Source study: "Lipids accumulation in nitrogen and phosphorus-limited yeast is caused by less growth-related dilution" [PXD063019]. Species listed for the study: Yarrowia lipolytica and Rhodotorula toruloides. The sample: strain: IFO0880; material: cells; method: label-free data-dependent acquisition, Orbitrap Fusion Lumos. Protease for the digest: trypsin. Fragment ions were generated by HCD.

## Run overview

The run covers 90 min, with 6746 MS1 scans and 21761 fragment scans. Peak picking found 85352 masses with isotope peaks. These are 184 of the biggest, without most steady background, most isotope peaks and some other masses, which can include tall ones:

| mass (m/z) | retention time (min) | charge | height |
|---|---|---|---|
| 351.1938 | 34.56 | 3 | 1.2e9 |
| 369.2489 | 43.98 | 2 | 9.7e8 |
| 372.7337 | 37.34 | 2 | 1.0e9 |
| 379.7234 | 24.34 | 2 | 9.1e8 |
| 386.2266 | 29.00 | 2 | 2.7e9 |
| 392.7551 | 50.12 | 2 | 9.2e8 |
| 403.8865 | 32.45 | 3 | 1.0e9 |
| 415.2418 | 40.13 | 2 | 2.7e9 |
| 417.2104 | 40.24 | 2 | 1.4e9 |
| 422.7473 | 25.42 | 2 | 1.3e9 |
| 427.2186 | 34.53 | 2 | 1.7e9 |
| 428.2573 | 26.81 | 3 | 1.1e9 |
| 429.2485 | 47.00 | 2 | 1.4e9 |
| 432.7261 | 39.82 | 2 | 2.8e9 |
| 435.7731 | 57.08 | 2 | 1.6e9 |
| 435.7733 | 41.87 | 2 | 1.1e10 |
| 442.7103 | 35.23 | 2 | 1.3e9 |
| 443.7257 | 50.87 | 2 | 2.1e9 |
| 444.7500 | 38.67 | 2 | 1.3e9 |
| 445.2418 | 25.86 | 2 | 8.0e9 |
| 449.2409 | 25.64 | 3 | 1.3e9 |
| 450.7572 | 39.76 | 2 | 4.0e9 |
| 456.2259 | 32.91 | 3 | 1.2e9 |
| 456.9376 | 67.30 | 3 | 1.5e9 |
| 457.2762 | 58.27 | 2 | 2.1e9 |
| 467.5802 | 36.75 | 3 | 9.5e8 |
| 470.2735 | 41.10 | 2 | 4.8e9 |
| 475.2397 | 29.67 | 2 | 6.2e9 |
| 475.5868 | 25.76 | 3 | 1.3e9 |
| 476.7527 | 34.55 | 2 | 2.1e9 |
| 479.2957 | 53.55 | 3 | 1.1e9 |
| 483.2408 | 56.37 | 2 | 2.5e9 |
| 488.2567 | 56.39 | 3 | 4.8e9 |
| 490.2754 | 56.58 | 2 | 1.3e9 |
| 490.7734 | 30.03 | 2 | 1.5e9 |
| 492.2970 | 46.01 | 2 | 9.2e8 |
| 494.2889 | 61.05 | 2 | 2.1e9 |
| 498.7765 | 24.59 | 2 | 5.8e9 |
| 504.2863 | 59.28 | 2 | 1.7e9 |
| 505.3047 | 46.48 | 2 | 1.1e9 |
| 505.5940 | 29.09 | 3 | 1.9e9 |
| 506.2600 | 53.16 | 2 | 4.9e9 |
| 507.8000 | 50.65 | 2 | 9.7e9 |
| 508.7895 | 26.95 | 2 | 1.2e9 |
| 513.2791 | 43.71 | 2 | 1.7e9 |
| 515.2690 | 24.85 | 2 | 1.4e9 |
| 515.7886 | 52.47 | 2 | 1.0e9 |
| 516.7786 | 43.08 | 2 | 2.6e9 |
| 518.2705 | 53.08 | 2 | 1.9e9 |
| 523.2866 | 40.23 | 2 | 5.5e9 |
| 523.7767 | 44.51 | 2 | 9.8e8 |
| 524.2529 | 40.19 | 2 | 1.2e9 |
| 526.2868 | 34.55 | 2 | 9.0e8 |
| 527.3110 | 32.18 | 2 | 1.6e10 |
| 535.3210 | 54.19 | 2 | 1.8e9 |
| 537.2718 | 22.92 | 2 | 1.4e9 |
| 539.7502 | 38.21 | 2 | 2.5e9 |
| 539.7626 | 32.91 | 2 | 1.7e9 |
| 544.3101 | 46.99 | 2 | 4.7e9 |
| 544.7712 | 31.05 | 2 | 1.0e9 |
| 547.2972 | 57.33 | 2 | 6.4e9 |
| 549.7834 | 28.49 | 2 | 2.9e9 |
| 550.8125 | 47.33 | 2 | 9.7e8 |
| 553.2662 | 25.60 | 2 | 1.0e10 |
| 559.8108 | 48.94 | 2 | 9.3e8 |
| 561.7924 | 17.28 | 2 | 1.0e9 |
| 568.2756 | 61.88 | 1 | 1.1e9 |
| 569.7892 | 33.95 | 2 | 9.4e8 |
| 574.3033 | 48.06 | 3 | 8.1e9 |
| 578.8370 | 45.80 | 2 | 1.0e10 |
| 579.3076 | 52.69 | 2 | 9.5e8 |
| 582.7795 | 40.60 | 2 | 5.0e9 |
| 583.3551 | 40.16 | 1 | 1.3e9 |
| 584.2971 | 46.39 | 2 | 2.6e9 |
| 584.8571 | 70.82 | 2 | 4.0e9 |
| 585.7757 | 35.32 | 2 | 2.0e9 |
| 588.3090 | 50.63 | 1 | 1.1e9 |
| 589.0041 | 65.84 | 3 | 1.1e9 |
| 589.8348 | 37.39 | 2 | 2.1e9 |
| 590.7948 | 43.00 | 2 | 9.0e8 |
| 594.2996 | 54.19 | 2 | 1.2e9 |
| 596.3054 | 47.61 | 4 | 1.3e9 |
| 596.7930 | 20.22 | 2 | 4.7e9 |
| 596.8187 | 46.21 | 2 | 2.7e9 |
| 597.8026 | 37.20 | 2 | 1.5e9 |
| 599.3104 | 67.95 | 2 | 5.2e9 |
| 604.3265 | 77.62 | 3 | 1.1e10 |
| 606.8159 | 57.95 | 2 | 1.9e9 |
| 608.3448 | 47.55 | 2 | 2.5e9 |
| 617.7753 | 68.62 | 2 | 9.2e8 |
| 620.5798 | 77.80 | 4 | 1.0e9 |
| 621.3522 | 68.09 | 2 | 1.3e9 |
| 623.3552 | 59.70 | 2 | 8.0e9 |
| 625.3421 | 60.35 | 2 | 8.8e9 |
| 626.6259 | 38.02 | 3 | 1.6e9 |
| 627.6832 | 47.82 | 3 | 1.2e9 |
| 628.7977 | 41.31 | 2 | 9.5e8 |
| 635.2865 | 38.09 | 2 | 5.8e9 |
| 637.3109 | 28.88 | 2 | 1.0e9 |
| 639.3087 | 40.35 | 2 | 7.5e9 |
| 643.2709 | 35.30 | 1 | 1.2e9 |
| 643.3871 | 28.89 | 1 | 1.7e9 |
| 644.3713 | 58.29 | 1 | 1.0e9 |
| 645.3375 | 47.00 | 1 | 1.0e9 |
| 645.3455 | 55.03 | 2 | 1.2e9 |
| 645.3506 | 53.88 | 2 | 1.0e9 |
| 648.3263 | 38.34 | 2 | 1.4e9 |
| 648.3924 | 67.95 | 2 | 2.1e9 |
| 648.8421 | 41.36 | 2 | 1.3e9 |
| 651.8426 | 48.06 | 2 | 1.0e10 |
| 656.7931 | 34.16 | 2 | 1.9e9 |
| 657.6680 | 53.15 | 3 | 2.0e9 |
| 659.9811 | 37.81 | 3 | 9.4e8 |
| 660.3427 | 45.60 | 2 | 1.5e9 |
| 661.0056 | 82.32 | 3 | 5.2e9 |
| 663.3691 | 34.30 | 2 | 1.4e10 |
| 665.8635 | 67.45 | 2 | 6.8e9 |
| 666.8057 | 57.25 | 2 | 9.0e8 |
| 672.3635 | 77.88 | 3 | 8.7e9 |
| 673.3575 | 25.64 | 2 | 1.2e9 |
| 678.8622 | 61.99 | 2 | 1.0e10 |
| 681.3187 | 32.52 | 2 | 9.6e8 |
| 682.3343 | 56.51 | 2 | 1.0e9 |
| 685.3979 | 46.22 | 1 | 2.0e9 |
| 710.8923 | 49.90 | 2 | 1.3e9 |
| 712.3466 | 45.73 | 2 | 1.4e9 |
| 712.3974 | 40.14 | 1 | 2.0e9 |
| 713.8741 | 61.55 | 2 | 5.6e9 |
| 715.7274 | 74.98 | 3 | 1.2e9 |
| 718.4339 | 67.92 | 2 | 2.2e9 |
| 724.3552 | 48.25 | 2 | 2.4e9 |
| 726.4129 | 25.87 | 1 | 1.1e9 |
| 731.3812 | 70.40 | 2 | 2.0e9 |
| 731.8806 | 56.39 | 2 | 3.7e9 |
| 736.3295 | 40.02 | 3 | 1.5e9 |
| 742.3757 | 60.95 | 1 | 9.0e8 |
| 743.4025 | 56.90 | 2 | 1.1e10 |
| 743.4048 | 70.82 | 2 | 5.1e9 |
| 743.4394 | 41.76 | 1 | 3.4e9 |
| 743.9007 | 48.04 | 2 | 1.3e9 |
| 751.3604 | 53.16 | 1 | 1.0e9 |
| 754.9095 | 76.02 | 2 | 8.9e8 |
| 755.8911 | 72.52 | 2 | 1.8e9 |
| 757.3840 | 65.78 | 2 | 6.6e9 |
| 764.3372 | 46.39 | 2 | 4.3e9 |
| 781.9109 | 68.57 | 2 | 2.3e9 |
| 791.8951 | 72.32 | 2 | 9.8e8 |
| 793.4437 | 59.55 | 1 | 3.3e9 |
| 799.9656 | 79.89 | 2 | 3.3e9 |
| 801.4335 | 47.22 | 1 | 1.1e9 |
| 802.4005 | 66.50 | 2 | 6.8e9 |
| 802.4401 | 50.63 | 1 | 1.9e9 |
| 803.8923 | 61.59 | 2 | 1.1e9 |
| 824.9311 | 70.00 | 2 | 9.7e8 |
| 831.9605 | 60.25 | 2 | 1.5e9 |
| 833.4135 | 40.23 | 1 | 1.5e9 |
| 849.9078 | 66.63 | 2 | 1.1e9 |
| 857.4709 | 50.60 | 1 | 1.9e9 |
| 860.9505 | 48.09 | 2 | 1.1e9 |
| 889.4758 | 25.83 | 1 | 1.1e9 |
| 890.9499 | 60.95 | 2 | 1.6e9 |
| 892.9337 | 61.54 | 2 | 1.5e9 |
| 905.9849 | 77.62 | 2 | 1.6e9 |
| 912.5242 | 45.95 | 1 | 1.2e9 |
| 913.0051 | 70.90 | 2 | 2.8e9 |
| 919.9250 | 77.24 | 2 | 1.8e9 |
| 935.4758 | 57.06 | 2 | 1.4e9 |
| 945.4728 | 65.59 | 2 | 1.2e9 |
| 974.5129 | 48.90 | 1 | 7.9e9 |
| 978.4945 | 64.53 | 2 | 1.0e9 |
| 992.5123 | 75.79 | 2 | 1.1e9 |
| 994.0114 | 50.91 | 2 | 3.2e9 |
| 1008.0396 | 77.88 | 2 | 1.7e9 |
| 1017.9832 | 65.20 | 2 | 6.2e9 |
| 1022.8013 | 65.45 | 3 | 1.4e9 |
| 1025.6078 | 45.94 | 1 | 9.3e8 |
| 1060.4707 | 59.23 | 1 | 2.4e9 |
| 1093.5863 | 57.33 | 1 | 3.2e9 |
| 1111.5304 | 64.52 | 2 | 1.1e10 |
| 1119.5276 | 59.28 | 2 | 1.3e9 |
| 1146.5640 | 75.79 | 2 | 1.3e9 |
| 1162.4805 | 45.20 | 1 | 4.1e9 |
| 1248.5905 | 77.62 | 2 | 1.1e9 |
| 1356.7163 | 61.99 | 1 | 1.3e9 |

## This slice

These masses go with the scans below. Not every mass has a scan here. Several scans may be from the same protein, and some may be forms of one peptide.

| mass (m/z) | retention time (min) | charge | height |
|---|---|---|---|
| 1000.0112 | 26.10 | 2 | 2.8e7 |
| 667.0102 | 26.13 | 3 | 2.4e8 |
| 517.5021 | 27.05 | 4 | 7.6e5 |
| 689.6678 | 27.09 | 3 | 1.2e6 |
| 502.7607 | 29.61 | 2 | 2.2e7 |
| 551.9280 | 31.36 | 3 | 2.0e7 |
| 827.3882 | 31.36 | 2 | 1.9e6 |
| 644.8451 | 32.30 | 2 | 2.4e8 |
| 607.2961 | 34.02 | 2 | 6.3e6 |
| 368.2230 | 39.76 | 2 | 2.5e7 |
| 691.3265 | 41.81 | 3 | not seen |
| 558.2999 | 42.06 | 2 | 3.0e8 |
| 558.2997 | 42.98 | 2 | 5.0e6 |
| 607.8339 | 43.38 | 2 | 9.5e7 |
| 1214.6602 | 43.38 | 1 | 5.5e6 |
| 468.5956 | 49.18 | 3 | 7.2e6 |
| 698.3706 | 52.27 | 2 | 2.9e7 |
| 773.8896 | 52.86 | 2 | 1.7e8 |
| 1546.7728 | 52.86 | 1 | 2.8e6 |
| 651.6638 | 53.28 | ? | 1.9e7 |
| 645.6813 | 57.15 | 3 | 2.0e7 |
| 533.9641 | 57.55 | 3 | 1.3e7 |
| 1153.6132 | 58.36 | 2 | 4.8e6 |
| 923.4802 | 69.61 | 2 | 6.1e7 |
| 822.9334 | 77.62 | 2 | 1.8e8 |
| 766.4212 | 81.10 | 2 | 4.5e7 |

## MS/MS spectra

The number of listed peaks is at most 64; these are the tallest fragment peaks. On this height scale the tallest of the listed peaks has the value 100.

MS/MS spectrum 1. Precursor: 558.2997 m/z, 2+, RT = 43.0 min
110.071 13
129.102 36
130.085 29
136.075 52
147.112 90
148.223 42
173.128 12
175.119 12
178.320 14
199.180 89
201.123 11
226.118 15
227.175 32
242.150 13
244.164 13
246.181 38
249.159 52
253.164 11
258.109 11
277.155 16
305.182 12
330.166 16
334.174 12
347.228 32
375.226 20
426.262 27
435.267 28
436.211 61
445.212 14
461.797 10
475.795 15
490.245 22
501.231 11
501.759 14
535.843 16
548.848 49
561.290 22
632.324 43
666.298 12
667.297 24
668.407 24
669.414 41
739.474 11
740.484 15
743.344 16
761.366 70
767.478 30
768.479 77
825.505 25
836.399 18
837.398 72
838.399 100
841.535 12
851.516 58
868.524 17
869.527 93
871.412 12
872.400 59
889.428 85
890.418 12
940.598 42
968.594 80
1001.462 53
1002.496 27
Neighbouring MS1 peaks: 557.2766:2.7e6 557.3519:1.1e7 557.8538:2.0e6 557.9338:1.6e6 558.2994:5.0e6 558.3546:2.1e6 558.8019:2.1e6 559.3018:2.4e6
Rank 1: LLQEAADLDK - almost certain
Annotated peaks:
y1	147.112
a2	199.180
y8	889.428
y7	761.366
y8-H2O²⁺	436.211
y8-NH3	872.400
y6	632.324
y1-H2O	129.102
b2	227.175
y1-NH3	130.085
y9	1002.496
y5	561.290
y4	490.245
y3	375.226
y7-H2O	743.344
y8²⁺	445.212
y9²⁺	501.759
y8-H2O	871.412
internal AAD	258.109

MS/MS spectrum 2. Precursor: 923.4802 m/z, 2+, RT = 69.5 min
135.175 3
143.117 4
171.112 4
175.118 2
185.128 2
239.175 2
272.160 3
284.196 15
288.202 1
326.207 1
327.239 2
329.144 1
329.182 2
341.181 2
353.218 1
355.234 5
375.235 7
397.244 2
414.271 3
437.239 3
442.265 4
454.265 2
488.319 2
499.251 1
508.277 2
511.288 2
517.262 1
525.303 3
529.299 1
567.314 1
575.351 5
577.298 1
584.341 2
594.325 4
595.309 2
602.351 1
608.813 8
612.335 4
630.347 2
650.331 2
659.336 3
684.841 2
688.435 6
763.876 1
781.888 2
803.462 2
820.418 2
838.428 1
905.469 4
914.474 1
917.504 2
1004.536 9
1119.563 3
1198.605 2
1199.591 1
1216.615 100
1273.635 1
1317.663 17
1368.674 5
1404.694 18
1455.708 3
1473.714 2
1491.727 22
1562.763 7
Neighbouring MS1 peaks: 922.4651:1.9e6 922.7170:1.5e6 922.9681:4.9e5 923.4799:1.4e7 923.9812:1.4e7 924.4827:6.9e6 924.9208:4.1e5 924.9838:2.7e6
Rank 1: GILASSTPDSNDLSISLR - almost certain
Annotated peaks:
y11	1216.615
y14	1491.727
y13	1404.694
y12	1317.663
b3	284.196
y9	1004.536
y11²⁺	608.813
y15	1562.763
y3	375.235
y6	688.435
b4	355.234
y5	575.351
b7-H2O	612.335
b5	442.265
a2	143.117
b2	171.112
y10	1119.563
y12²⁺	659.336
a5	414.271
internal LAS	272.160
y12-H2O²⁺	650.331
y1	175.118
y8	917.504
y7	803.462
b7	630.347
y4	488.319
a4	327.239
y11-H2O	1198.605
internal LA	185.128
b6-H2O	511.288
y14-H2O	1473.714
y15²⁺	781.888
y16²⁺	838.428
y11-NH3	1199.591
a7	602.351
prec-H2O²⁺	914.474
b6	529.299
y2	288.202

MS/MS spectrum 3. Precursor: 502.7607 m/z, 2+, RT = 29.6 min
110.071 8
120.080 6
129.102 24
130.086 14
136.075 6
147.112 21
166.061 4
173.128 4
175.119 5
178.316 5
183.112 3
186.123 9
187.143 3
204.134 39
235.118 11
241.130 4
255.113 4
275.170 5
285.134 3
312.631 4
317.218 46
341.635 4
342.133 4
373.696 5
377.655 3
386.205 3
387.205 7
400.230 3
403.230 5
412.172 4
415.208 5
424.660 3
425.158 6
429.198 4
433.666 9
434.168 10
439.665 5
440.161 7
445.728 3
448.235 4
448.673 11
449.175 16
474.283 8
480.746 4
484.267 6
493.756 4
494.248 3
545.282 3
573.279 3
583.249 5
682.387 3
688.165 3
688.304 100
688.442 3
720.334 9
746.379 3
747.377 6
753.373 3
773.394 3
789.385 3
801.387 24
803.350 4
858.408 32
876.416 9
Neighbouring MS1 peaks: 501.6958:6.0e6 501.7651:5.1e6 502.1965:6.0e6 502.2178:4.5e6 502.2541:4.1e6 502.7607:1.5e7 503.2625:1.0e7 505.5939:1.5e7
Rank 1: TREWDLGK - almost certain
Annotated peaks:
b5	688.304
y3	317.218
y2	204.134
b7	858.408
b6	801.387
y1-H2O	129.102
y1	147.112
y1-NH3	130.086
y2-H2O	186.123
b2-NH3	241.130
prec-H2O²⁺	493.756
b4	573.279
a6	773.394
a4	545.282
prec-NH3²⁺	494.248

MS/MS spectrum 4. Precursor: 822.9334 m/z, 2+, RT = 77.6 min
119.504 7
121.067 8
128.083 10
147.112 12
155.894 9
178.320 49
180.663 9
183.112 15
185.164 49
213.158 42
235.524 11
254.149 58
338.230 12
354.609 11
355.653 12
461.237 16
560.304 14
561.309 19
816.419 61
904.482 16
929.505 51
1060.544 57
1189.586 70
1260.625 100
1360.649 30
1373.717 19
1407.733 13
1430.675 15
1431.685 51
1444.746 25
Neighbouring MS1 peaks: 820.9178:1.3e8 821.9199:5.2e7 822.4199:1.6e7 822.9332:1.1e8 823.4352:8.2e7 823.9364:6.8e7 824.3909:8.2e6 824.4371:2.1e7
Rank 1: VTALAEMINEEGLVR - almost certain
Annotated peaks:
y11	1260.625
y10	1189.586
y7	816.419
b3-H2O	254.149
y9	1060.544
y8	929.505
internal LV-CO	185.164
internal LV	213.158
y13	1444.746
y12	1373.717
b2-H2O	183.112

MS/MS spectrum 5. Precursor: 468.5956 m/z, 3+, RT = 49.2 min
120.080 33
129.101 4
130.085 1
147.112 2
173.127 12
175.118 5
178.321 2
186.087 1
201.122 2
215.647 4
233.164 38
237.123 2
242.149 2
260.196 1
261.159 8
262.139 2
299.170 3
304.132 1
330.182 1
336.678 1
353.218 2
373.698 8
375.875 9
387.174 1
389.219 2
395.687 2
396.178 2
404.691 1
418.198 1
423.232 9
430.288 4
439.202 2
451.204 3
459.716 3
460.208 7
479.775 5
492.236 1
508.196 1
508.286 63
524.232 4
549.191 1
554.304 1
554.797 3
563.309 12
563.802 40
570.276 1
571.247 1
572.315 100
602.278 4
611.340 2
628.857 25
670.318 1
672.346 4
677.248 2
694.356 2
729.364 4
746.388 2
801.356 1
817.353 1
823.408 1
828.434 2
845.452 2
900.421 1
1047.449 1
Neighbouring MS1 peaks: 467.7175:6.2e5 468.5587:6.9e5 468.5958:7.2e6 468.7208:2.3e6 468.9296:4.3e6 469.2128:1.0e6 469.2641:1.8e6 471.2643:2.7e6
Rank 1: FLQGLVSNDVRR - almost certain
Annotated peaks:
y10²⁺	572.315
y9²⁺	508.286
y10-NH3²⁺	563.802
a2	233.164
imm F	120.080
y11²⁺	628.857
y10-H2O²⁺	563.309
y7²⁺	423.232
y6²⁺	373.698
b2	261.159
y1	175.118
y8²⁺	479.775
y6-NH3	729.364
y3²⁺	215.647
y3	430.288
internal LQG	299.170
y7-NH3	828.434
internal LQ	242.149
y6	746.388
b3	389.219
y7	845.452
internal QG	186.087
y5²⁺	330.182
Likely interfering peptide: SLGVM(ox)VMVHGDDK/3 at m/z 468.56, with y1 147.112, b2 201.122, y2 262.139, y5 571.247, y6 670.318, y7 801.356, y8 900.421

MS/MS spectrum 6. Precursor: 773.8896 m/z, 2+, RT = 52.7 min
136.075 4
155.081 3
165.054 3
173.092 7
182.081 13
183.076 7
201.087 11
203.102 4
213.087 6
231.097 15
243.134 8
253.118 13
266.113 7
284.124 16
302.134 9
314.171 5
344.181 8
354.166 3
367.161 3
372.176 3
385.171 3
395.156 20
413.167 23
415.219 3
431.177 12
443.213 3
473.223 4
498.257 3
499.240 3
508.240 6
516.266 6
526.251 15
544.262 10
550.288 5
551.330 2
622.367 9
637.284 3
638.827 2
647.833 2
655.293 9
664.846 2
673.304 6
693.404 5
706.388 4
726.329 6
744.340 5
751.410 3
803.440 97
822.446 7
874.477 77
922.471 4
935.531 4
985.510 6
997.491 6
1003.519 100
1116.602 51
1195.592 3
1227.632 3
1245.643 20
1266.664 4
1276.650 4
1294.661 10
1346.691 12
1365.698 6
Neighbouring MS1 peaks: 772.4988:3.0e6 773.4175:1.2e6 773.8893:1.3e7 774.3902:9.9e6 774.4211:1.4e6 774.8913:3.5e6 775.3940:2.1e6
Rank 1: EATELEAPRPTVAY - almost certain
Annotated peaks:
y9	1003.519
y7	803.440
y8	874.477
y10	1116.602
b4-H2O	413.167
y11	1245.643
b3-H2O	284.124
internal TE	231.097
b5-H2O	526.251
y1	182.081
y2	253.118
y12	1346.691
b4	431.177
b2	201.087
b12	1294.661
b5	544.262
b6-H2O	655.293
b3	302.134
internal PRPTVA	622.367
internal TEL	344.181
internal EL	243.134
a2	173.092
b2-H2O	183.076
b9	997.491
internal TE-H2O	213.087
y9-H2O	985.510
b13	1365.698
b7-H2O	726.329
a5	516.266
b6	673.304
internal LEA	314.171
b7	744.340
y5	550.288
b12-H2O	1276.650
imm Y	136.075
y6	706.388
internal TELE	473.223
a12	1266.664
internal TE-CO	203.102
internal ELE	372.176
internal ATEL	415.219
internal ELEA	443.213
b11	1195.592
internal ELE-H2O	354.166
y11-H2O	1227.632
b12²⁺	647.833
b12-H2O²⁺	638.827
y12-H2O²⁺	664.846
internal PRPTV	551.330

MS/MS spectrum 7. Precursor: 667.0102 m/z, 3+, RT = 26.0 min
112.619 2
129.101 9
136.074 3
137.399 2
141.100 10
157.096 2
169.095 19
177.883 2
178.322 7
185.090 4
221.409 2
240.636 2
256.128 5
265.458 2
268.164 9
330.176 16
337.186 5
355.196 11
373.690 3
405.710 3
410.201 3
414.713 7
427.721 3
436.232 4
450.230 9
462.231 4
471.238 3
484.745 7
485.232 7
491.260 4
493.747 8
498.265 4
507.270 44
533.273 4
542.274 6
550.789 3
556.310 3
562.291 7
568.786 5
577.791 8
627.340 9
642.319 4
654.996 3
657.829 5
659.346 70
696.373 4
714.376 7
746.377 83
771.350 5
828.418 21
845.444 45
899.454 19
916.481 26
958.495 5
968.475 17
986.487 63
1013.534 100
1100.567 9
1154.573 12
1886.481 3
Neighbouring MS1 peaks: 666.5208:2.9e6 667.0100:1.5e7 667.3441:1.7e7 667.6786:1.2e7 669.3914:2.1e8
Rank 1: KPGSSVASNASPAVSPANTTR - almost certain
Annotated peaks:
y10	1013.534
y7	746.377
y6	659.346
b11	986.487
y8	845.444
y10²⁺	507.270
y9	916.481
b9	828.418
internal PA	169.095
b10	899.454
b11-H2O	968.475
y6²⁺	330.176
b13	1154.573
internal SPAV	355.196
internal PA-CO	141.100
b7	627.340
b10²⁺	450.230
y11	1100.567
internal PAV	268.164
b11²⁺	493.747
b13²⁺	577.791
b9²⁺	414.713
b11-NH3²⁺	485.232
y5	562.291
b11-H2O²⁺	484.745
b8	714.376
b12²⁺	542.274
a11	958.495
internal ASP	256.128
b13-H2O²⁺	568.786
y10-H2O²⁺	498.265
y4	491.260
internal SP	185.090
b12-H2O²⁺	533.273
y6-NH3	642.319
b9-H2O²⁺	405.710
y11²⁺	550.789
b6	556.310
y7²⁺	373.690
internal SP-CO	157.096

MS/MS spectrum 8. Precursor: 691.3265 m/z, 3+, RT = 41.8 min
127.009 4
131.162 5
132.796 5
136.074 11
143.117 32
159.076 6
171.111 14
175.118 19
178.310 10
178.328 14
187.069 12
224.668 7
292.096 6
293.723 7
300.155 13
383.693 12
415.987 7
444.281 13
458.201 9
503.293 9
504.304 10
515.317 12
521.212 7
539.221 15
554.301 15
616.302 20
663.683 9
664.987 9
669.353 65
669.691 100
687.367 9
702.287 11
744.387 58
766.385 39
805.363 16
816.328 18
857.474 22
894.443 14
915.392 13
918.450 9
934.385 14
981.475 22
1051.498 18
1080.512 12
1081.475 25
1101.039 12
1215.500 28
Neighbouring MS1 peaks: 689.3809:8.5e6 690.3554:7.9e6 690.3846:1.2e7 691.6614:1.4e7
Rank 1: HGESQYNVDGQIGGDAPLSK - highly likely
Annotated peaks:
y7-H2O	669.353
y8	744.387
b11	1215.500
y9	857.474
b7	816.328
b5	539.221
b8	915.392
y4	444.281
y5	515.317
b6	702.287
imm Y	136.074
y7	687.367
b8²⁺	458.201
b5-H2O	521.212
Likely interfering peptide: AVEAEGQSHVPAERPEGAVTQAGVVSGAPDELHR/5 at m/z 690.94, with b2 171.111, y1 175.118, b3 300.155, y4 554.301, y6 766.385, y8 894.443, y9 981.475

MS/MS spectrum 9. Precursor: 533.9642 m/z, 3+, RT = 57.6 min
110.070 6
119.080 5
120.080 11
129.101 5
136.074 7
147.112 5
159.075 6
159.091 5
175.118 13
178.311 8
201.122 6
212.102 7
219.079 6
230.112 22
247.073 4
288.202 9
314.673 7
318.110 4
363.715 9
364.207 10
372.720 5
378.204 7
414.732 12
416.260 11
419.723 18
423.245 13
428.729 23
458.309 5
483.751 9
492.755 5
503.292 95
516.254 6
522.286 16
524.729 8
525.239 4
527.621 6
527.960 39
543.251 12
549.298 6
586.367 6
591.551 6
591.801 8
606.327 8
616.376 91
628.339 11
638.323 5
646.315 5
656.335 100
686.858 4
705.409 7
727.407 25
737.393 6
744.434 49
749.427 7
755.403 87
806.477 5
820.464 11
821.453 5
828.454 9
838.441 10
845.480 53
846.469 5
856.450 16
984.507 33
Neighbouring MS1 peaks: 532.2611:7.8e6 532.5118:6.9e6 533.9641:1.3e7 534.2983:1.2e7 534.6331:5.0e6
Rank 1: EREAGLVTQLSQLR - almost certain
Annotated peaks:
b6	656.335
y4	503.292
y5	616.376
b7	755.403
y7	845.480
y6	744.434
prec-H2O³⁺	527.960
b9	984.507
y6-NH3	727.407
b8²⁺	428.729
internal TQ	230.112
b8-H2O²⁺	419.723
b8	856.450
y1	175.118
y7²⁺	423.245
y7-NH3²⁺	414.732
b5	543.251
y3	416.260
a6	628.339
y6-NH3²⁺	364.207
b8-H2O	838.441
y2	288.202
y6-H2O²⁺	363.715
y7-NH3	828.454
b9-H2O²⁺	483.751
b7²⁺	378.204
internal TQ-H2O	212.102
internal VT	201.122
b10²⁺	549.298
b7-H2O	737.393
b9²⁺	492.755
y6²⁺	372.720
b6-H2O	638.323
b5-H2O	525.239

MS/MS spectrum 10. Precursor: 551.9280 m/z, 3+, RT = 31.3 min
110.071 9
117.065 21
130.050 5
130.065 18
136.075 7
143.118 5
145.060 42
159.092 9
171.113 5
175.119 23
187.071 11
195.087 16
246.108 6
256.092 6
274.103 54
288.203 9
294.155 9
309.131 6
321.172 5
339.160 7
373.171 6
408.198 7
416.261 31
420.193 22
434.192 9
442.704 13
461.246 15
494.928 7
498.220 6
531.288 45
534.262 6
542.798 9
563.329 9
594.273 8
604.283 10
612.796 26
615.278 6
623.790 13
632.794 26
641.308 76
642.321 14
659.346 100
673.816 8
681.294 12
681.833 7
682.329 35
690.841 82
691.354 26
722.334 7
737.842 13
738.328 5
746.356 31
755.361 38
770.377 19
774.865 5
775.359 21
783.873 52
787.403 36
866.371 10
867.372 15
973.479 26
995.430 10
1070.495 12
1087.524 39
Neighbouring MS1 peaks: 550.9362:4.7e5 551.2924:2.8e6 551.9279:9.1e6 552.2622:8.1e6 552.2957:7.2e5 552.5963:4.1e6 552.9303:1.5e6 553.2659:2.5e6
Rank 1: SGEVGHNWQQDQLR - almost certain
Annotated peaks:
y5	659.346
y11²⁺	690.841
y10²⁺	641.308
b3	274.103
y13²⁺	783.873
y4	531.288
b2	145.060
y8	1087.524
y12²⁺	755.361
y6	787.403
y11-NH3²⁺	682.329
y3	416.261
y12-H2O²⁺	746.356
y7	973.479
y9²⁺	612.796
y10-NH3²⁺	632.794
y1	175.119
y13-NH3²⁺	775.359
a2	117.065
y6-NH3	770.377
internal GH	195.087
b8	867.372
y5-NH3	642.321
y8-NH3	1070.495
b7	681.294
internal GE	187.071
y9-NH3²⁺	604.283
b9	995.430
imm H	110.071
imm W	159.092
internal VGH	294.155
b8²⁺	434.192
y2	288.203
y11-H2O²⁺	681.833
internal VGHN	408.198
b4	373.171
b9²⁺	498.220
internal GHN	309.131
b3-H2O	256.092
a3	246.108
y5-H2O²⁺	321.172
y13-H2O²⁺	774.865

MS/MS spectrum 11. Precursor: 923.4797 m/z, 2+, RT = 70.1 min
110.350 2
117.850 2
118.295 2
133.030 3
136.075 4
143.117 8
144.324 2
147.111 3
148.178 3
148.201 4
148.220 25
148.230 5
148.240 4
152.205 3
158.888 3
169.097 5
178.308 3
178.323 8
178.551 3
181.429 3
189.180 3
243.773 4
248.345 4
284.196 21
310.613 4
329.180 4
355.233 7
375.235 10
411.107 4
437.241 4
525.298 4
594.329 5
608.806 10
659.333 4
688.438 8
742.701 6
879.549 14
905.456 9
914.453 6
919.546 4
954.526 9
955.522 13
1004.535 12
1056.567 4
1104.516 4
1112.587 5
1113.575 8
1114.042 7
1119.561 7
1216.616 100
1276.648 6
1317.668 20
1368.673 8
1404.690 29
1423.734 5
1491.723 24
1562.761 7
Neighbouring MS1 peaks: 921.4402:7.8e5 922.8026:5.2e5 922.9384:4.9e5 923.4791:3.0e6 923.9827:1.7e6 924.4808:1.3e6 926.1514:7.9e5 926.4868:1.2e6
Same precursor as scan 2. Recurring here: scan 2's y10, y11, y11²⁺, y12, y12²⁺, y13, y14 and y15.
Rank 1: GILASSTPDSNDLSISLR - almost certain
Annotated peaks:
y11	1216.616
y13	1404.690
y14	1491.723
b3	284.196
y12	1317.668
y9	1004.535
y11²⁺	608.806
y3	375.235
y6	688.438
a2	143.117
y15	1562.761
y10	1119.561
b4	355.233
y12²⁺	659.333

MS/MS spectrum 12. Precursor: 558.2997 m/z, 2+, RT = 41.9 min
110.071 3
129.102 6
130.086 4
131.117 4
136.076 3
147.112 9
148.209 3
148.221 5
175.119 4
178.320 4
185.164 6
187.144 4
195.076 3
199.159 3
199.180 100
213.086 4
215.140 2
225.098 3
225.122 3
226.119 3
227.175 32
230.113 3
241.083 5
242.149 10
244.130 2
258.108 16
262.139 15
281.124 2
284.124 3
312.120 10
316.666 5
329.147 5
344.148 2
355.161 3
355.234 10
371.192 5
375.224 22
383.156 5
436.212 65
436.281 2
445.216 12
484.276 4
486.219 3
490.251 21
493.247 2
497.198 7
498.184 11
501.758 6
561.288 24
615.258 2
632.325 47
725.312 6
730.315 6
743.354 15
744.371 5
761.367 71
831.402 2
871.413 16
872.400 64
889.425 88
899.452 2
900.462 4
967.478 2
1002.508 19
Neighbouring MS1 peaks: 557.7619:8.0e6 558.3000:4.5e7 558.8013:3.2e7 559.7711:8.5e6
The same precursor as scan 1. Recurring here: that scan's y4, y5, y6, y7, y8, y8²⁺, y9 and y9²⁺.
Rank 1: LLQEAADLDK - almost certain
Annotated peaks:
a2	199.180
y8	889.425
y7	761.367
y8-H2O²⁺	436.212
y8-NH3	872.400
y6	632.325
b2	227.175
y5	561.288
y3	375.224
y4	490.251
y9	1002.508
y8-H2O	871.413
internal QE	258.108
y7-H2O	743.354
y2	262.139
y8²⁺	445.216
internal LQ	242.149
b3	355.234
y1	147.112
y1-H2O	129.102
y9²⁺	501.758
y6²⁺	316.666
internal LQE	371.192
internal QEA	329.147
y1-NH3	130.086
b4	484.276
internal QE-CO	230.113
y9-NH3²⁺	493.247
internal DLD	344.148
y2-H2O	244.130

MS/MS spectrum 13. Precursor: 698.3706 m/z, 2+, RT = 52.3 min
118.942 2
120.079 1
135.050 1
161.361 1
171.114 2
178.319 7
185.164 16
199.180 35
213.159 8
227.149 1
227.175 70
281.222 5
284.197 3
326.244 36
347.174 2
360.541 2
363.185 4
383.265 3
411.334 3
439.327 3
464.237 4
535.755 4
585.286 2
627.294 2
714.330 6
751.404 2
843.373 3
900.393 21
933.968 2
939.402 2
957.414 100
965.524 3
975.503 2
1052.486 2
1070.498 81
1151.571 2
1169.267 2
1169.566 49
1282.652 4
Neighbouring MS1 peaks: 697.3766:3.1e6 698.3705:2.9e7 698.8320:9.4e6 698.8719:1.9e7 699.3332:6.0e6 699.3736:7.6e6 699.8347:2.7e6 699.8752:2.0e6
Rank 1: ILVIGGESYTSEK - almost certain
Annotated peaks:
y9	957.414
y10	1070.498
b2	227.175
y11	1169.566
b3	326.244
a2	199.180
y8	900.393
internal LV-CO	185.164
internal LV	213.159
y6	714.330
y12	1282.652
y10²⁺	535.755
y4	464.237
y3	363.185
y7	843.373
internal LVIG	383.265
b4	439.327
a4	411.334
y9-H2O	939.402
y5	627.294
y10-H2O	1052.486
y11²⁺	585.286
internal IG	171.114

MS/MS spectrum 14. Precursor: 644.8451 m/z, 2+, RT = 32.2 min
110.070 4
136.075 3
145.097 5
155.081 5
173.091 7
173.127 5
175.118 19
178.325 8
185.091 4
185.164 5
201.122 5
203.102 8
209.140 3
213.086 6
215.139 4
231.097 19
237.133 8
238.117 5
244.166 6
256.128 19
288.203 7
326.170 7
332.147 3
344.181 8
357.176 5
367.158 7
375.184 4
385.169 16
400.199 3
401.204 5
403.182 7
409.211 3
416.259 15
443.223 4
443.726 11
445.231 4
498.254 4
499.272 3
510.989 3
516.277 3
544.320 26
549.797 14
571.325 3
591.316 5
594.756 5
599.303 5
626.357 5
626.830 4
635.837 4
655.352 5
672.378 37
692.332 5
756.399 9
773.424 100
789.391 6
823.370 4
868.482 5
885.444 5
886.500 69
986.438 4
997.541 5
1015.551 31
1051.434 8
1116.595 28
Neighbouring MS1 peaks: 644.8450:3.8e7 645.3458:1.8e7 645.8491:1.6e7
Rank 1: ATTELTQQQLR - almost certain
Annotated peaks:
y6	773.424
y7	886.500
y5	672.378
y8	1015.551
y9	1116.595
y4	544.320
y1	175.118
b3-H2O	256.128
internal TE	231.097
b4-H2O	385.169
y3	416.259
y9-H2O²⁺	549.797
y6-NH3	756.399
internal TEL	344.181
internal TT	203.102
b2	173.091
b4	403.182
y2	288.203
internal TEL-H2O	326.170
internal TE-H2O	213.086
a2	145.097
y5-NH3	655.352
y8-H2O	997.541
b2-H2O	155.081
b6-H2O	599.303
a4	375.184
b5-H2O	498.254
internal TT-H2O	185.091
internal LT	215.139
internal TTEL	445.231
prec-H2O²⁺	635.837
internal TTE	332.147
y8-H2O²⁺	499.272

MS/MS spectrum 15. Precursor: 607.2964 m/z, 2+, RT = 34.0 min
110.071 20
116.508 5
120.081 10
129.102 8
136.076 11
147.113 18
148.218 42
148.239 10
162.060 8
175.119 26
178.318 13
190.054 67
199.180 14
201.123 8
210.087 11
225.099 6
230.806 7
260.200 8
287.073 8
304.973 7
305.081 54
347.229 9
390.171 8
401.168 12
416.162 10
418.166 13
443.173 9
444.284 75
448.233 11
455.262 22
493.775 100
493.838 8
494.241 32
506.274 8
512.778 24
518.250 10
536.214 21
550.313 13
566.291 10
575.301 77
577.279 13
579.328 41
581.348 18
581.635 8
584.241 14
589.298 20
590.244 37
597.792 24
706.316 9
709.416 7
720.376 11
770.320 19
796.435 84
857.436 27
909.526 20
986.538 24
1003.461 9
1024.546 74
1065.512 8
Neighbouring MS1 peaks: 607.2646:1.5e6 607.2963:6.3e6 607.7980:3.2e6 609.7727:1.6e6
Rank 1: (ac)-M(ox)DLSQHPSIK - almost certain
Annotated peaks:
y7	796.435
prec-CH4SO²⁺	575.301
y4	444.284
y9	1024.546
b1	190.054
b2	305.081
y9²⁺	512.778
y8²⁺	455.262
imm H	110.071
y8	909.526
b6	770.320
y1	147.113
y5	581.348
b3	418.166
b6-CH4SO	706.316
y3	347.229
y1-H2O	129.102
internal LS	201.123
a1	162.060
a3	390.171
y2	260.200
b2-H2O	287.073

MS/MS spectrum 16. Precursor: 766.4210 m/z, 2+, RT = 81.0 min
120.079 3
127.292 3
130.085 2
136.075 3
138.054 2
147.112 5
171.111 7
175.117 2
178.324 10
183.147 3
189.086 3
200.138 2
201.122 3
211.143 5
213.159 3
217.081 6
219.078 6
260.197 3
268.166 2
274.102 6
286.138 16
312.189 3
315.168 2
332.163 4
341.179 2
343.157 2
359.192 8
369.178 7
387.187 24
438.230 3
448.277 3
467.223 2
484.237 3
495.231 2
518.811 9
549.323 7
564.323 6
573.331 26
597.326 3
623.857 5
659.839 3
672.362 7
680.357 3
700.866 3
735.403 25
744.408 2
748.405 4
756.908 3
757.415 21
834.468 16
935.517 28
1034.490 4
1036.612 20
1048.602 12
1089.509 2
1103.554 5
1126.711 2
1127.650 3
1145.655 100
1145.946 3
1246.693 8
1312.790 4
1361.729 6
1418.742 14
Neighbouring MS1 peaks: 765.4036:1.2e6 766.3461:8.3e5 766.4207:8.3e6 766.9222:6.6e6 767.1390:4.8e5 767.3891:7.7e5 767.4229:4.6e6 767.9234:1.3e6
Rank 1: IGDTPLTVWTSTLK - almost certain
Annotated peaks:
y10	1145.655
y8	935.517
y10²⁺	573.331
y6	735.403
b4	387.187
prec-H2O²⁺	757.415
y7	834.468
b3	286.138
y13	1418.742
y9	1048.602
a4	359.192
y11	1246.693
b4-H2O	369.178
y5	549.323
b2	171.111
y12-H2O²⁺	672.362
y10-H2O²⁺	564.323
internal GDT	274.102
internal DT	217.081
y12	1361.729
y11²⁺	623.857
y1	147.112
internal PL	211.143
b5	484.237
internal PL-CO	183.147
b6	597.326
y13-H2O²⁺	700.866
y4	448.277
y10-H2O	1127.650
internal TPL	312.189
b7-H2O	680.357
internal TV	201.122
internal TS	189.086
y2	260.197
y1-NH3	130.085

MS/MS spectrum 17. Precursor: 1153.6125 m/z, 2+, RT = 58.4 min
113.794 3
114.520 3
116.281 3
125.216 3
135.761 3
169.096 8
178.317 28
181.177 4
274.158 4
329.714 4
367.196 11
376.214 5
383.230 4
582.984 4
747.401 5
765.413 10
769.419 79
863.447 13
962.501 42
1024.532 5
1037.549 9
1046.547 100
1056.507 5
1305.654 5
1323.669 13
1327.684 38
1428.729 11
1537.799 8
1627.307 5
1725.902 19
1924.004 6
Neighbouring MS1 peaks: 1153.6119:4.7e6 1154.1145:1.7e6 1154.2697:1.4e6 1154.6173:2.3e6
Rank 1: TLPAPTPSLTPSSTSVPPQAAASK - highly likely
Annotated peaks:
y22²⁺	1046.547
y8	769.419
y20²⁺	962.501
y14	1327.684
y18	1725.902
y18²⁺	863.447
internal PAPT	367.196
y15	1428.729
b8	765.413
y22-H2O²⁺	1037.549
internal PA	169.096
b16	1537.799
y20	1924.004
y4	376.214
b8-H2O	747.401
b4	383.230

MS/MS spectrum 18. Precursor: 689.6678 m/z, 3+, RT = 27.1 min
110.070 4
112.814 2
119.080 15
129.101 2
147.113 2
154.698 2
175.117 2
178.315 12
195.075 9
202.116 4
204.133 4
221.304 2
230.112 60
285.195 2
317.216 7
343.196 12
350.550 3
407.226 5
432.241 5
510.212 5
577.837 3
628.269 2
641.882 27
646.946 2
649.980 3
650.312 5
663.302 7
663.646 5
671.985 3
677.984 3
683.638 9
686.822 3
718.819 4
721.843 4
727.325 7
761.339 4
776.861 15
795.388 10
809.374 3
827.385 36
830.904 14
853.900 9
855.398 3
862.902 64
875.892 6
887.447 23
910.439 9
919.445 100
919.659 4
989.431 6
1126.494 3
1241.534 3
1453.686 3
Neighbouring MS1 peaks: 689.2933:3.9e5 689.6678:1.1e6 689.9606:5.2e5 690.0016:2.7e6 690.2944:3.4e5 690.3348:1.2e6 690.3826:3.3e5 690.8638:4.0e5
Rank 1: TQLATVQAQHSHAM(ox)DDLGK - almost certain
Annotated peaks:
y17²⁺	919.445
y16²⁺	862.902
b2	230.112
y15²⁺	827.385
y17-CH4SO²⁺	887.447
y14²⁺	776.861
y16-CH4SO²⁺	830.904
b3	343.196
y15-CH4SO²⁺	795.388
y16-H2O²⁺	853.900
y17-H2O²⁺	910.439
y13²⁺	727.325
y3	317.216
y12²⁺	663.302
y9	989.431
b16²⁺	875.892
y4	432.241
y13-NH3²⁺	718.819
y2	204.133
imm H	110.070
a2	202.116
y10	1126.494
b15-H2O²⁺	809.374
y1	147.113
y1-H2O	129.101

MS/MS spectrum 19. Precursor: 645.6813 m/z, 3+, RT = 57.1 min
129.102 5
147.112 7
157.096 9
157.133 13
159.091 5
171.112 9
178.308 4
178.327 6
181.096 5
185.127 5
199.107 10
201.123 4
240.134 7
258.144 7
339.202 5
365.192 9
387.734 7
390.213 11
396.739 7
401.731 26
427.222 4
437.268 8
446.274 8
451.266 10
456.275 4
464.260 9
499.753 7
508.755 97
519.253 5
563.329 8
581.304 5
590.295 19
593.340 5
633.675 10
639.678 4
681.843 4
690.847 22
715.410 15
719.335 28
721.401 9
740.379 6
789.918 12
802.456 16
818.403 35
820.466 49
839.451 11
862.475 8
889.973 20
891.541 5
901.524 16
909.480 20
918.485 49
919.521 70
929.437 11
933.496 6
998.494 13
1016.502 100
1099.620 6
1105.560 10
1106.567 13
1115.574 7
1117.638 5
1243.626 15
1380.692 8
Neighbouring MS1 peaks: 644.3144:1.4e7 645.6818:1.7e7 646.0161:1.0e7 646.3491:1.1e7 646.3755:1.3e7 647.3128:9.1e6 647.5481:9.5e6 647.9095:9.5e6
Rank 1: VGTVVVHGAVPTVEAEGWK - almost certain
Annotated peaks:
y9	1016.502
y9²⁺	508.755
b10	919.521
b9	820.466
y18²⁺	918.485
y7	818.403
y6	719.335
b9-H2O²⁺	401.731
y13²⁺	690.847
y18-H2O²⁺	909.480
y17²⁺	889.973
y5	590.295
b9-H2O	802.456
b10-H2O	901.524
y12	1243.626
y9-H2O	998.494
y15²⁺	789.918
y3	390.213
y16²⁺	839.451
b10-H2O²⁺	451.266
internal PT	199.107
b2	157.096
internal VHGA	365.192
internal AV	171.112
y13	1380.692
y9-H2O²⁺	499.753
b3	258.144
y1	147.112
y10	1115.574
b3-H2O	240.134
b12-H2O	1099.620
y14²⁺	740.379
b4-H2O	339.202
a2	129.102
b12	1117.638
a10	891.541
imm W	159.091
y4	519.253
internal PT-H2O	181.096
prec-H2O³⁺	639.678
y13-H2O²⁺	681.843
internal TV	201.123
b5	456.275

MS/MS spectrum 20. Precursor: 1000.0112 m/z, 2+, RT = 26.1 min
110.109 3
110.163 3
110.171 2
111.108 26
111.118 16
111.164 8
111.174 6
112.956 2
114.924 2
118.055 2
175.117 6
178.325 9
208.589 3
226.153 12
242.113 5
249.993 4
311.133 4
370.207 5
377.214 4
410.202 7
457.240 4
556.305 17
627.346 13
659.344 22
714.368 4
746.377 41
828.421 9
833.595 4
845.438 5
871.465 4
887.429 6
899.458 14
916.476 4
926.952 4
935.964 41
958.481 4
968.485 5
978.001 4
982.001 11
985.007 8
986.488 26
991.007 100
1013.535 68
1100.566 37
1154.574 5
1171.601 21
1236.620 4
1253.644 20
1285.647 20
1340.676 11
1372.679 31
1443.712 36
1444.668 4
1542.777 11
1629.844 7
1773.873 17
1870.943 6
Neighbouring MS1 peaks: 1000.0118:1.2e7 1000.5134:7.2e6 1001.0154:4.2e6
Same neutral mass as scan 7, at another charge and at about the same time. Shared peaks include scan 7's b11, b13, y6, y7, y8, y9, y10 and y11.
Rank 1: KPGSSVASNASPAVSPANTTR - almost certain
Annotated peaks:
prec-H2O²⁺	991.007
y10	1013.535
y20²⁺	935.964
y7	746.377
y11	1100.566
y15	1443.712
y14	1372.679
b11	986.488
y6	659.344
y12	1171.601
b14	1253.644
y13	1285.647
y19	1773.873
b6	556.305
b10	899.458
b7	627.346
b2	226.153
y16	1542.777
b15	1340.676
b9	828.421
y1	175.117
y19²⁺	887.429
y20	1870.943
b4	370.207
b13	1154.574
internal PGS	242.113
b11-H2O	968.485
y8	845.438
y20-H2O²⁺	926.952
y9	916.476
y3	377.214
a10	871.465
b5	457.240
b8	714.368
b14-NH3	1236.620

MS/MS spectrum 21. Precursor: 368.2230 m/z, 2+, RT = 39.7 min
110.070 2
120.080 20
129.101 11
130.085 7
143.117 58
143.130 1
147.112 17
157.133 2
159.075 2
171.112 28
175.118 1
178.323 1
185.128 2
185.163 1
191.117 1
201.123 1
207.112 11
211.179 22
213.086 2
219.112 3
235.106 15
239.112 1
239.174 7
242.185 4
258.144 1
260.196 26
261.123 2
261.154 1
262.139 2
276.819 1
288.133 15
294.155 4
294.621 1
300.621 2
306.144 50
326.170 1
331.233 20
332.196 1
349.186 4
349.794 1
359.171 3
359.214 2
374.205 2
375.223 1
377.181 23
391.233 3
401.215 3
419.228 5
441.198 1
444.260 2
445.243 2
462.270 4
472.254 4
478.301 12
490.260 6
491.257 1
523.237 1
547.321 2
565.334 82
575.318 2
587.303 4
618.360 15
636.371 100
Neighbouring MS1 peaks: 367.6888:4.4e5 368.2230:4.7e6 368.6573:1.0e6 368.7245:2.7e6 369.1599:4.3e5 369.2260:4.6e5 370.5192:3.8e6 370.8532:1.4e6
Rank 1: VASFALK - highly likely
Annotated peaks:
y6	636.371
y5	565.334
a2	143.117
internal ASF	306.144
b2	171.112
y2	260.196
internal ASFA	377.181
y3	331.233
imm F	120.080
y1	147.112
internal SF	235.106
internal ASF-H2O	288.133
y6-H2O	618.360
y4	478.301
y1-H2O	129.101
internal SF-CO	207.112
y1-NH3	130.085
internal SFAL	419.228
y2-H2O	242.185
internal FA	219.112
internal AL-CO	157.133
y5-H2O	547.321
internal AL	185.128
internal AS	159.075
prec-H2O²⁺	359.214
internal FAL	332.196
internal FA-CO	191.117
b3	258.144

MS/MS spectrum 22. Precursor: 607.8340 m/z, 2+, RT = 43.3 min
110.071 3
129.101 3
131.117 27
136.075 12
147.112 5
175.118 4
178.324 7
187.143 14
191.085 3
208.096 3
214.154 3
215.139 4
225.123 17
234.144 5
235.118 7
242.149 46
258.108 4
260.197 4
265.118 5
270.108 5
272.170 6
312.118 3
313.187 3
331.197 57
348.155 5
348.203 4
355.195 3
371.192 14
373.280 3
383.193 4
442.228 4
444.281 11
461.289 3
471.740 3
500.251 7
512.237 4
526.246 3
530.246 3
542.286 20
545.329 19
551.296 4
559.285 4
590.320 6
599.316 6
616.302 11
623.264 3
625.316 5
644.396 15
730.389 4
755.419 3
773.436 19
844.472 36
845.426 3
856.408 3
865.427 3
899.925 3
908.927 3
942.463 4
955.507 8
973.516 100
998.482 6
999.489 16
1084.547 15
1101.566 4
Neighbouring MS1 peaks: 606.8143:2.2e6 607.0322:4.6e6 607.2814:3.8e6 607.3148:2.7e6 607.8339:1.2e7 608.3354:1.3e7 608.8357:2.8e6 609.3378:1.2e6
Rank 1: LQEAEVTLPSK - almost certain
Annotated peaks:
y9	973.516
y3	331.197
b2	242.149
y8	844.472
y10-H2O²⁺	542.286
y7	773.436
y5	545.329
b2-NH3	225.123
y6	644.396
y10-NH3	1084.547
b3	371.192
internal TL-CO	187.143
y4	444.281
y9-H2O	955.507
prec-NH3²⁺	599.316
y1	147.112
y2	234.144
internal TL	215.139
b4	442.228
y10	1101.566
internal QE	258.108
y10²⁺	551.296
y3-H2O	313.187
y1-H2O	129.101
y7-H2O	755.419
a2	214.154

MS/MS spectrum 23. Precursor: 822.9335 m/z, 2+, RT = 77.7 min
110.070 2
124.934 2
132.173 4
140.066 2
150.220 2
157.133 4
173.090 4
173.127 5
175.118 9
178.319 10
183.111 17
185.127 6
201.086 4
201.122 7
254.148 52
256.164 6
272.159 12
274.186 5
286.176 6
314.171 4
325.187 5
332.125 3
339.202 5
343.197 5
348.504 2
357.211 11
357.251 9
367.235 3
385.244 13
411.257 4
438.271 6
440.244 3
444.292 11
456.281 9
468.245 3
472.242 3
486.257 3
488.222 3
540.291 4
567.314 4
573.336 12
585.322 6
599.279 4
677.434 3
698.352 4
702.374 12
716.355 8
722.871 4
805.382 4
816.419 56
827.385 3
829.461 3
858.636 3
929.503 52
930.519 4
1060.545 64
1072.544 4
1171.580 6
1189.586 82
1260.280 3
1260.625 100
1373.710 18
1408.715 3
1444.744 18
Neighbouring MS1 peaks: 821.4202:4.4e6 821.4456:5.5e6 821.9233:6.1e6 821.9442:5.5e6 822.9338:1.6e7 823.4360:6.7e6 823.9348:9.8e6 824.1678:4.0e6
The same precursor as scan 4 and at about the same time. The peaks in common include that scan's y7, y8, y9, y10, y11, y12 and y13.
Rank 1: VTALAEMINEEGLVR - almost certain
Annotated peaks:
y11	1260.625
y10	1189.586
y9	1060.545
y7	816.419
y8	929.503
b3-H2O	254.148
y12	1373.710
y13	1444.744
b2-H2O	183.111
b4	385.244
y6	702.374
b3	272.159
y5	573.336
internal TALA	357.211
y4	444.292
y1	175.118
a4	357.251
b5	456.281
b7	716.355
b2	201.122
y10-H2O	1171.580
internal TAL	286.176
b6	585.322
internal AL	185.127
b5-H2O	438.271
internal ALA	256.164
a2	173.127
y2	274.186
internal AE	201.086
internal TA	173.090
b10	1072.544
b7-H2O	698.352
y13²⁺	722.871
b6-H2O	567.314
internal LAE	314.171
internal AL-CO	157.133
b4-H2O	367.235
internal AEM	332.125

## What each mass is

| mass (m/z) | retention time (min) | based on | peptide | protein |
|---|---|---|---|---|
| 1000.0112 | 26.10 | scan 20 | KPGSSVASNASPAVSPANTTR | BY PROTMAP: gi|472587559|gb|EMS25055.1| Pab1 binding protein [Rhodosporidium toruloides NP11] gi|647398607|emb|CDR42659.1| RHTO0S07e02674g1_1 [Rhodosporidium toruloides] (A0A0K3CH13) |
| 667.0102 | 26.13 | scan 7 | KPGSSVASNASPAVSPANTTR | BY PROTMAP: gi|472587559|gb|EMS25055.1| Pab1 binding protein [Rhodosporidium toruloides NP11] gi|647398607|emb|CDR42659.1| RHTO0S07e02674g1_1 [Rhodosporidium toruloides] (A0A0K3CH13) |
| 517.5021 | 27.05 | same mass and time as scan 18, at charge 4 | TQLATVQAQHSHAM(ox)DDLGK | Cell polarity protein, Tea1 (A0A0K3CDX1) |
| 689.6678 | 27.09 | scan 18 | TQLATVQAQHSHAM(ox)DDLGK | Cell polarity protein, Tea1 (A0A0K3CDX1) |
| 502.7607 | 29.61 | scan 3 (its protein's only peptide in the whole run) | TREWDLGK | RHTO0S01e06524g1_1 (A0A061AF43) (rests on one peptide) |
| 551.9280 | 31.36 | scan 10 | SGEVGHNWQQDQLR | Cell polarity protein, Tea1 (A0A0K3CDX1) |
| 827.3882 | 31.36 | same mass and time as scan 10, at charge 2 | SGEVGHNWQQDQLR | Cell polarity protein, Tea1 (A0A0K3CDX1) |
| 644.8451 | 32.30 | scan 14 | ATTELTQQQLR | Cell polarity protein, Tea1 (A0A0K3CDX1) |
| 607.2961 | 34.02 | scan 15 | (ac)-M(ox)DLSQHPSIK | Uncharacterized protein (A0A0K3CQ61) |
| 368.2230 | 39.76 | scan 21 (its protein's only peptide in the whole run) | VASFALK | BY PROTMAP: gi|472583440|gb|EMS21073.1| C-terminal domain kinase, subunit gamma, CTK3 [Rhodosporidium toruloides NP11] gi|647396800|emb|CDR39359.1| RHTO0S04e04302g1_1 [Rhodosporidium toruloides] (A0A0K3CKK8) (rests on one peptide) |
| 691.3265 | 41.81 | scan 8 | HGESQYNVDGQIGGDAPLSK | fructose-2,6-bisphosphate 2-phosphatase (A0A2T0A6I4) |
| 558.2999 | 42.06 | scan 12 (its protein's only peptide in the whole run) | LLQEAADLDK | BY PROTMAP: gi|472587117|gb|EMS24616.1| protein CWC15 [Rhodosporidium toruloides NP11] gi|647394697|emb|CDR35930.1| RHTO0S01e10396g1_1 [Rhodosporidium toruloides] (A0A0K3C9S2) (rests on one peptide) |
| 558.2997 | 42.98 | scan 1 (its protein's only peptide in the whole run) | LLQEAADLDK | BY PROTMAP: gi|472587117|gb|EMS24616.1| protein CWC15 [Rhodosporidium toruloides NP11] gi|647394697|emb|CDR35930.1| RHTO0S01e10396g1_1 [Rhodosporidium toruloides] (A0A0K3C9S2) (rests on one peptide) |
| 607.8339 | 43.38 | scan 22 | LQEAEVTLPSK | Sperm nuclear basic protein PL-I isoform PLIb (A0A2T0AEN3) |
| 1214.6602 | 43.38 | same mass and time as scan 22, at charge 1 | LQEAEVTLPSK | Sperm nuclear basic protein PL-I isoform PLIb (A0A2T0AEN3) |
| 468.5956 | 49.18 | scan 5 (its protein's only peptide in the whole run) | FLQGLVSNDVRR | RHTO0S05e04302g1_1 (A0A061ASC0) (rests on one peptide) |
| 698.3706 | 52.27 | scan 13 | ILVIGGESYTSEK | Cell polarity protein, Tea1 (A0A0K3CDX1) |
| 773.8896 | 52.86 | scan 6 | EATELEAPRPTVAY | Sperm nuclear basic protein PL-I isoform PLIb (A0A2T0AEN3) |
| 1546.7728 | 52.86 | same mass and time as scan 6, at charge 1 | EATELEAPRPTVAY | Sperm nuclear basic protein PL-I isoform PLIb (A0A2T0AEN3) |
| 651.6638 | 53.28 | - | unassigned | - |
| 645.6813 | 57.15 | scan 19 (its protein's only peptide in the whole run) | VGTVVVHGAVPTVEAEGWK | BY PROTMAP: gi|472585757|gb|EMS23308.1| DUF1479 domain protein [Rhodosporidium toruloides NP11] gi|647400556|emb|CDR46124.1| RHTO0S12e00716g1_1 [Rhodosporidium toruloides] (A0A0K3CUB9) (rests on one peptide) |
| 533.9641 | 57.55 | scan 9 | EREAGLVTQLSQLR | Cell polarity protein, Tea1 (A0A0K3CDX1) |
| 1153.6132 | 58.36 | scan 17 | TLPAPTPSLTPSSTSVPPQAAASK | BY PROTMAP: gi|472587559|gb|EMS25055.1| Pab1 binding protein [Rhodosporidium toruloides NP11] gi|647398607|emb|CDR42659.1| RHTO0S07e02674g1_1 [Rhodosporidium toruloides] (A0A0K3CH13) |
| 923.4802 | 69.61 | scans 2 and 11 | GILASSTPDSNDLSISLR | BY PROTMAP: gi|472587559|gb|EMS25055.1| Pab1 binding protein [Rhodosporidium toruloides NP11] gi|647398607|emb|CDR42659.1| RHTO0S07e02674g1_1 [Rhodosporidium toruloides] (A0A0K3CH13) |
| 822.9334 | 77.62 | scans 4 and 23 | VTALAEMINEEGLVR | Uncharacterized protein (A0A0K3CQ61) |
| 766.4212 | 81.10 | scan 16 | IGDTPLTVWTSTLK | fructose-2,6-bisphosphate 2-phosphatase (A0A2T0A6I4) |

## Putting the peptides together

- Scans 2, 7, 11, 17 and 20: 3 peptides of BY PROTMAP: gi|472587559|gb|EMS25055.1| Pab1 binding protein [Rhodosporidium toruloides NP11] gi|647398607|emb|CDR42659.1| RHTO0S07e02674g1_1 [Rhodosporidium toruloides] (FGENESH: predicted gene_7.56, A0A0K3CH13). These scans cover residues 50-67 and 445-489 of its 957 residues.
- Scans 4, 15 and 23: 2 peptides of Uncharacterized protein (FGENESH: predicted gene_14.26, A0A0K3CQ61). These scans cover residues 2-11 and 36-50 of its 134 residues.
- Scans 6 and 22: 2 peptides of Sperm nuclear basic protein PL-I isoform PLIb (AAT19DRAFT_13498, A0A2T0AEN3). These scans cover residues 124-137 and 167-177 of its 215 residues.
- Scans 8 and 16: 2 peptides of fructose-2,6-bisphosphate 2-phosphatase (AAT19DRAFT_15195, A0A2T0A6I4). These scans cover residues 441-460 and 477-490 of its 670 residues.
- Scans 9, 10, 13, 14 and 18: 5 peptides of Cell polarity protein, Tea1 (FGENESH: predicted gene_5.529, A0A0K3CDX1). These scans cover residues 455-467, 999-1009, 1121-1153 and 1501-1514 of its 1533 residues.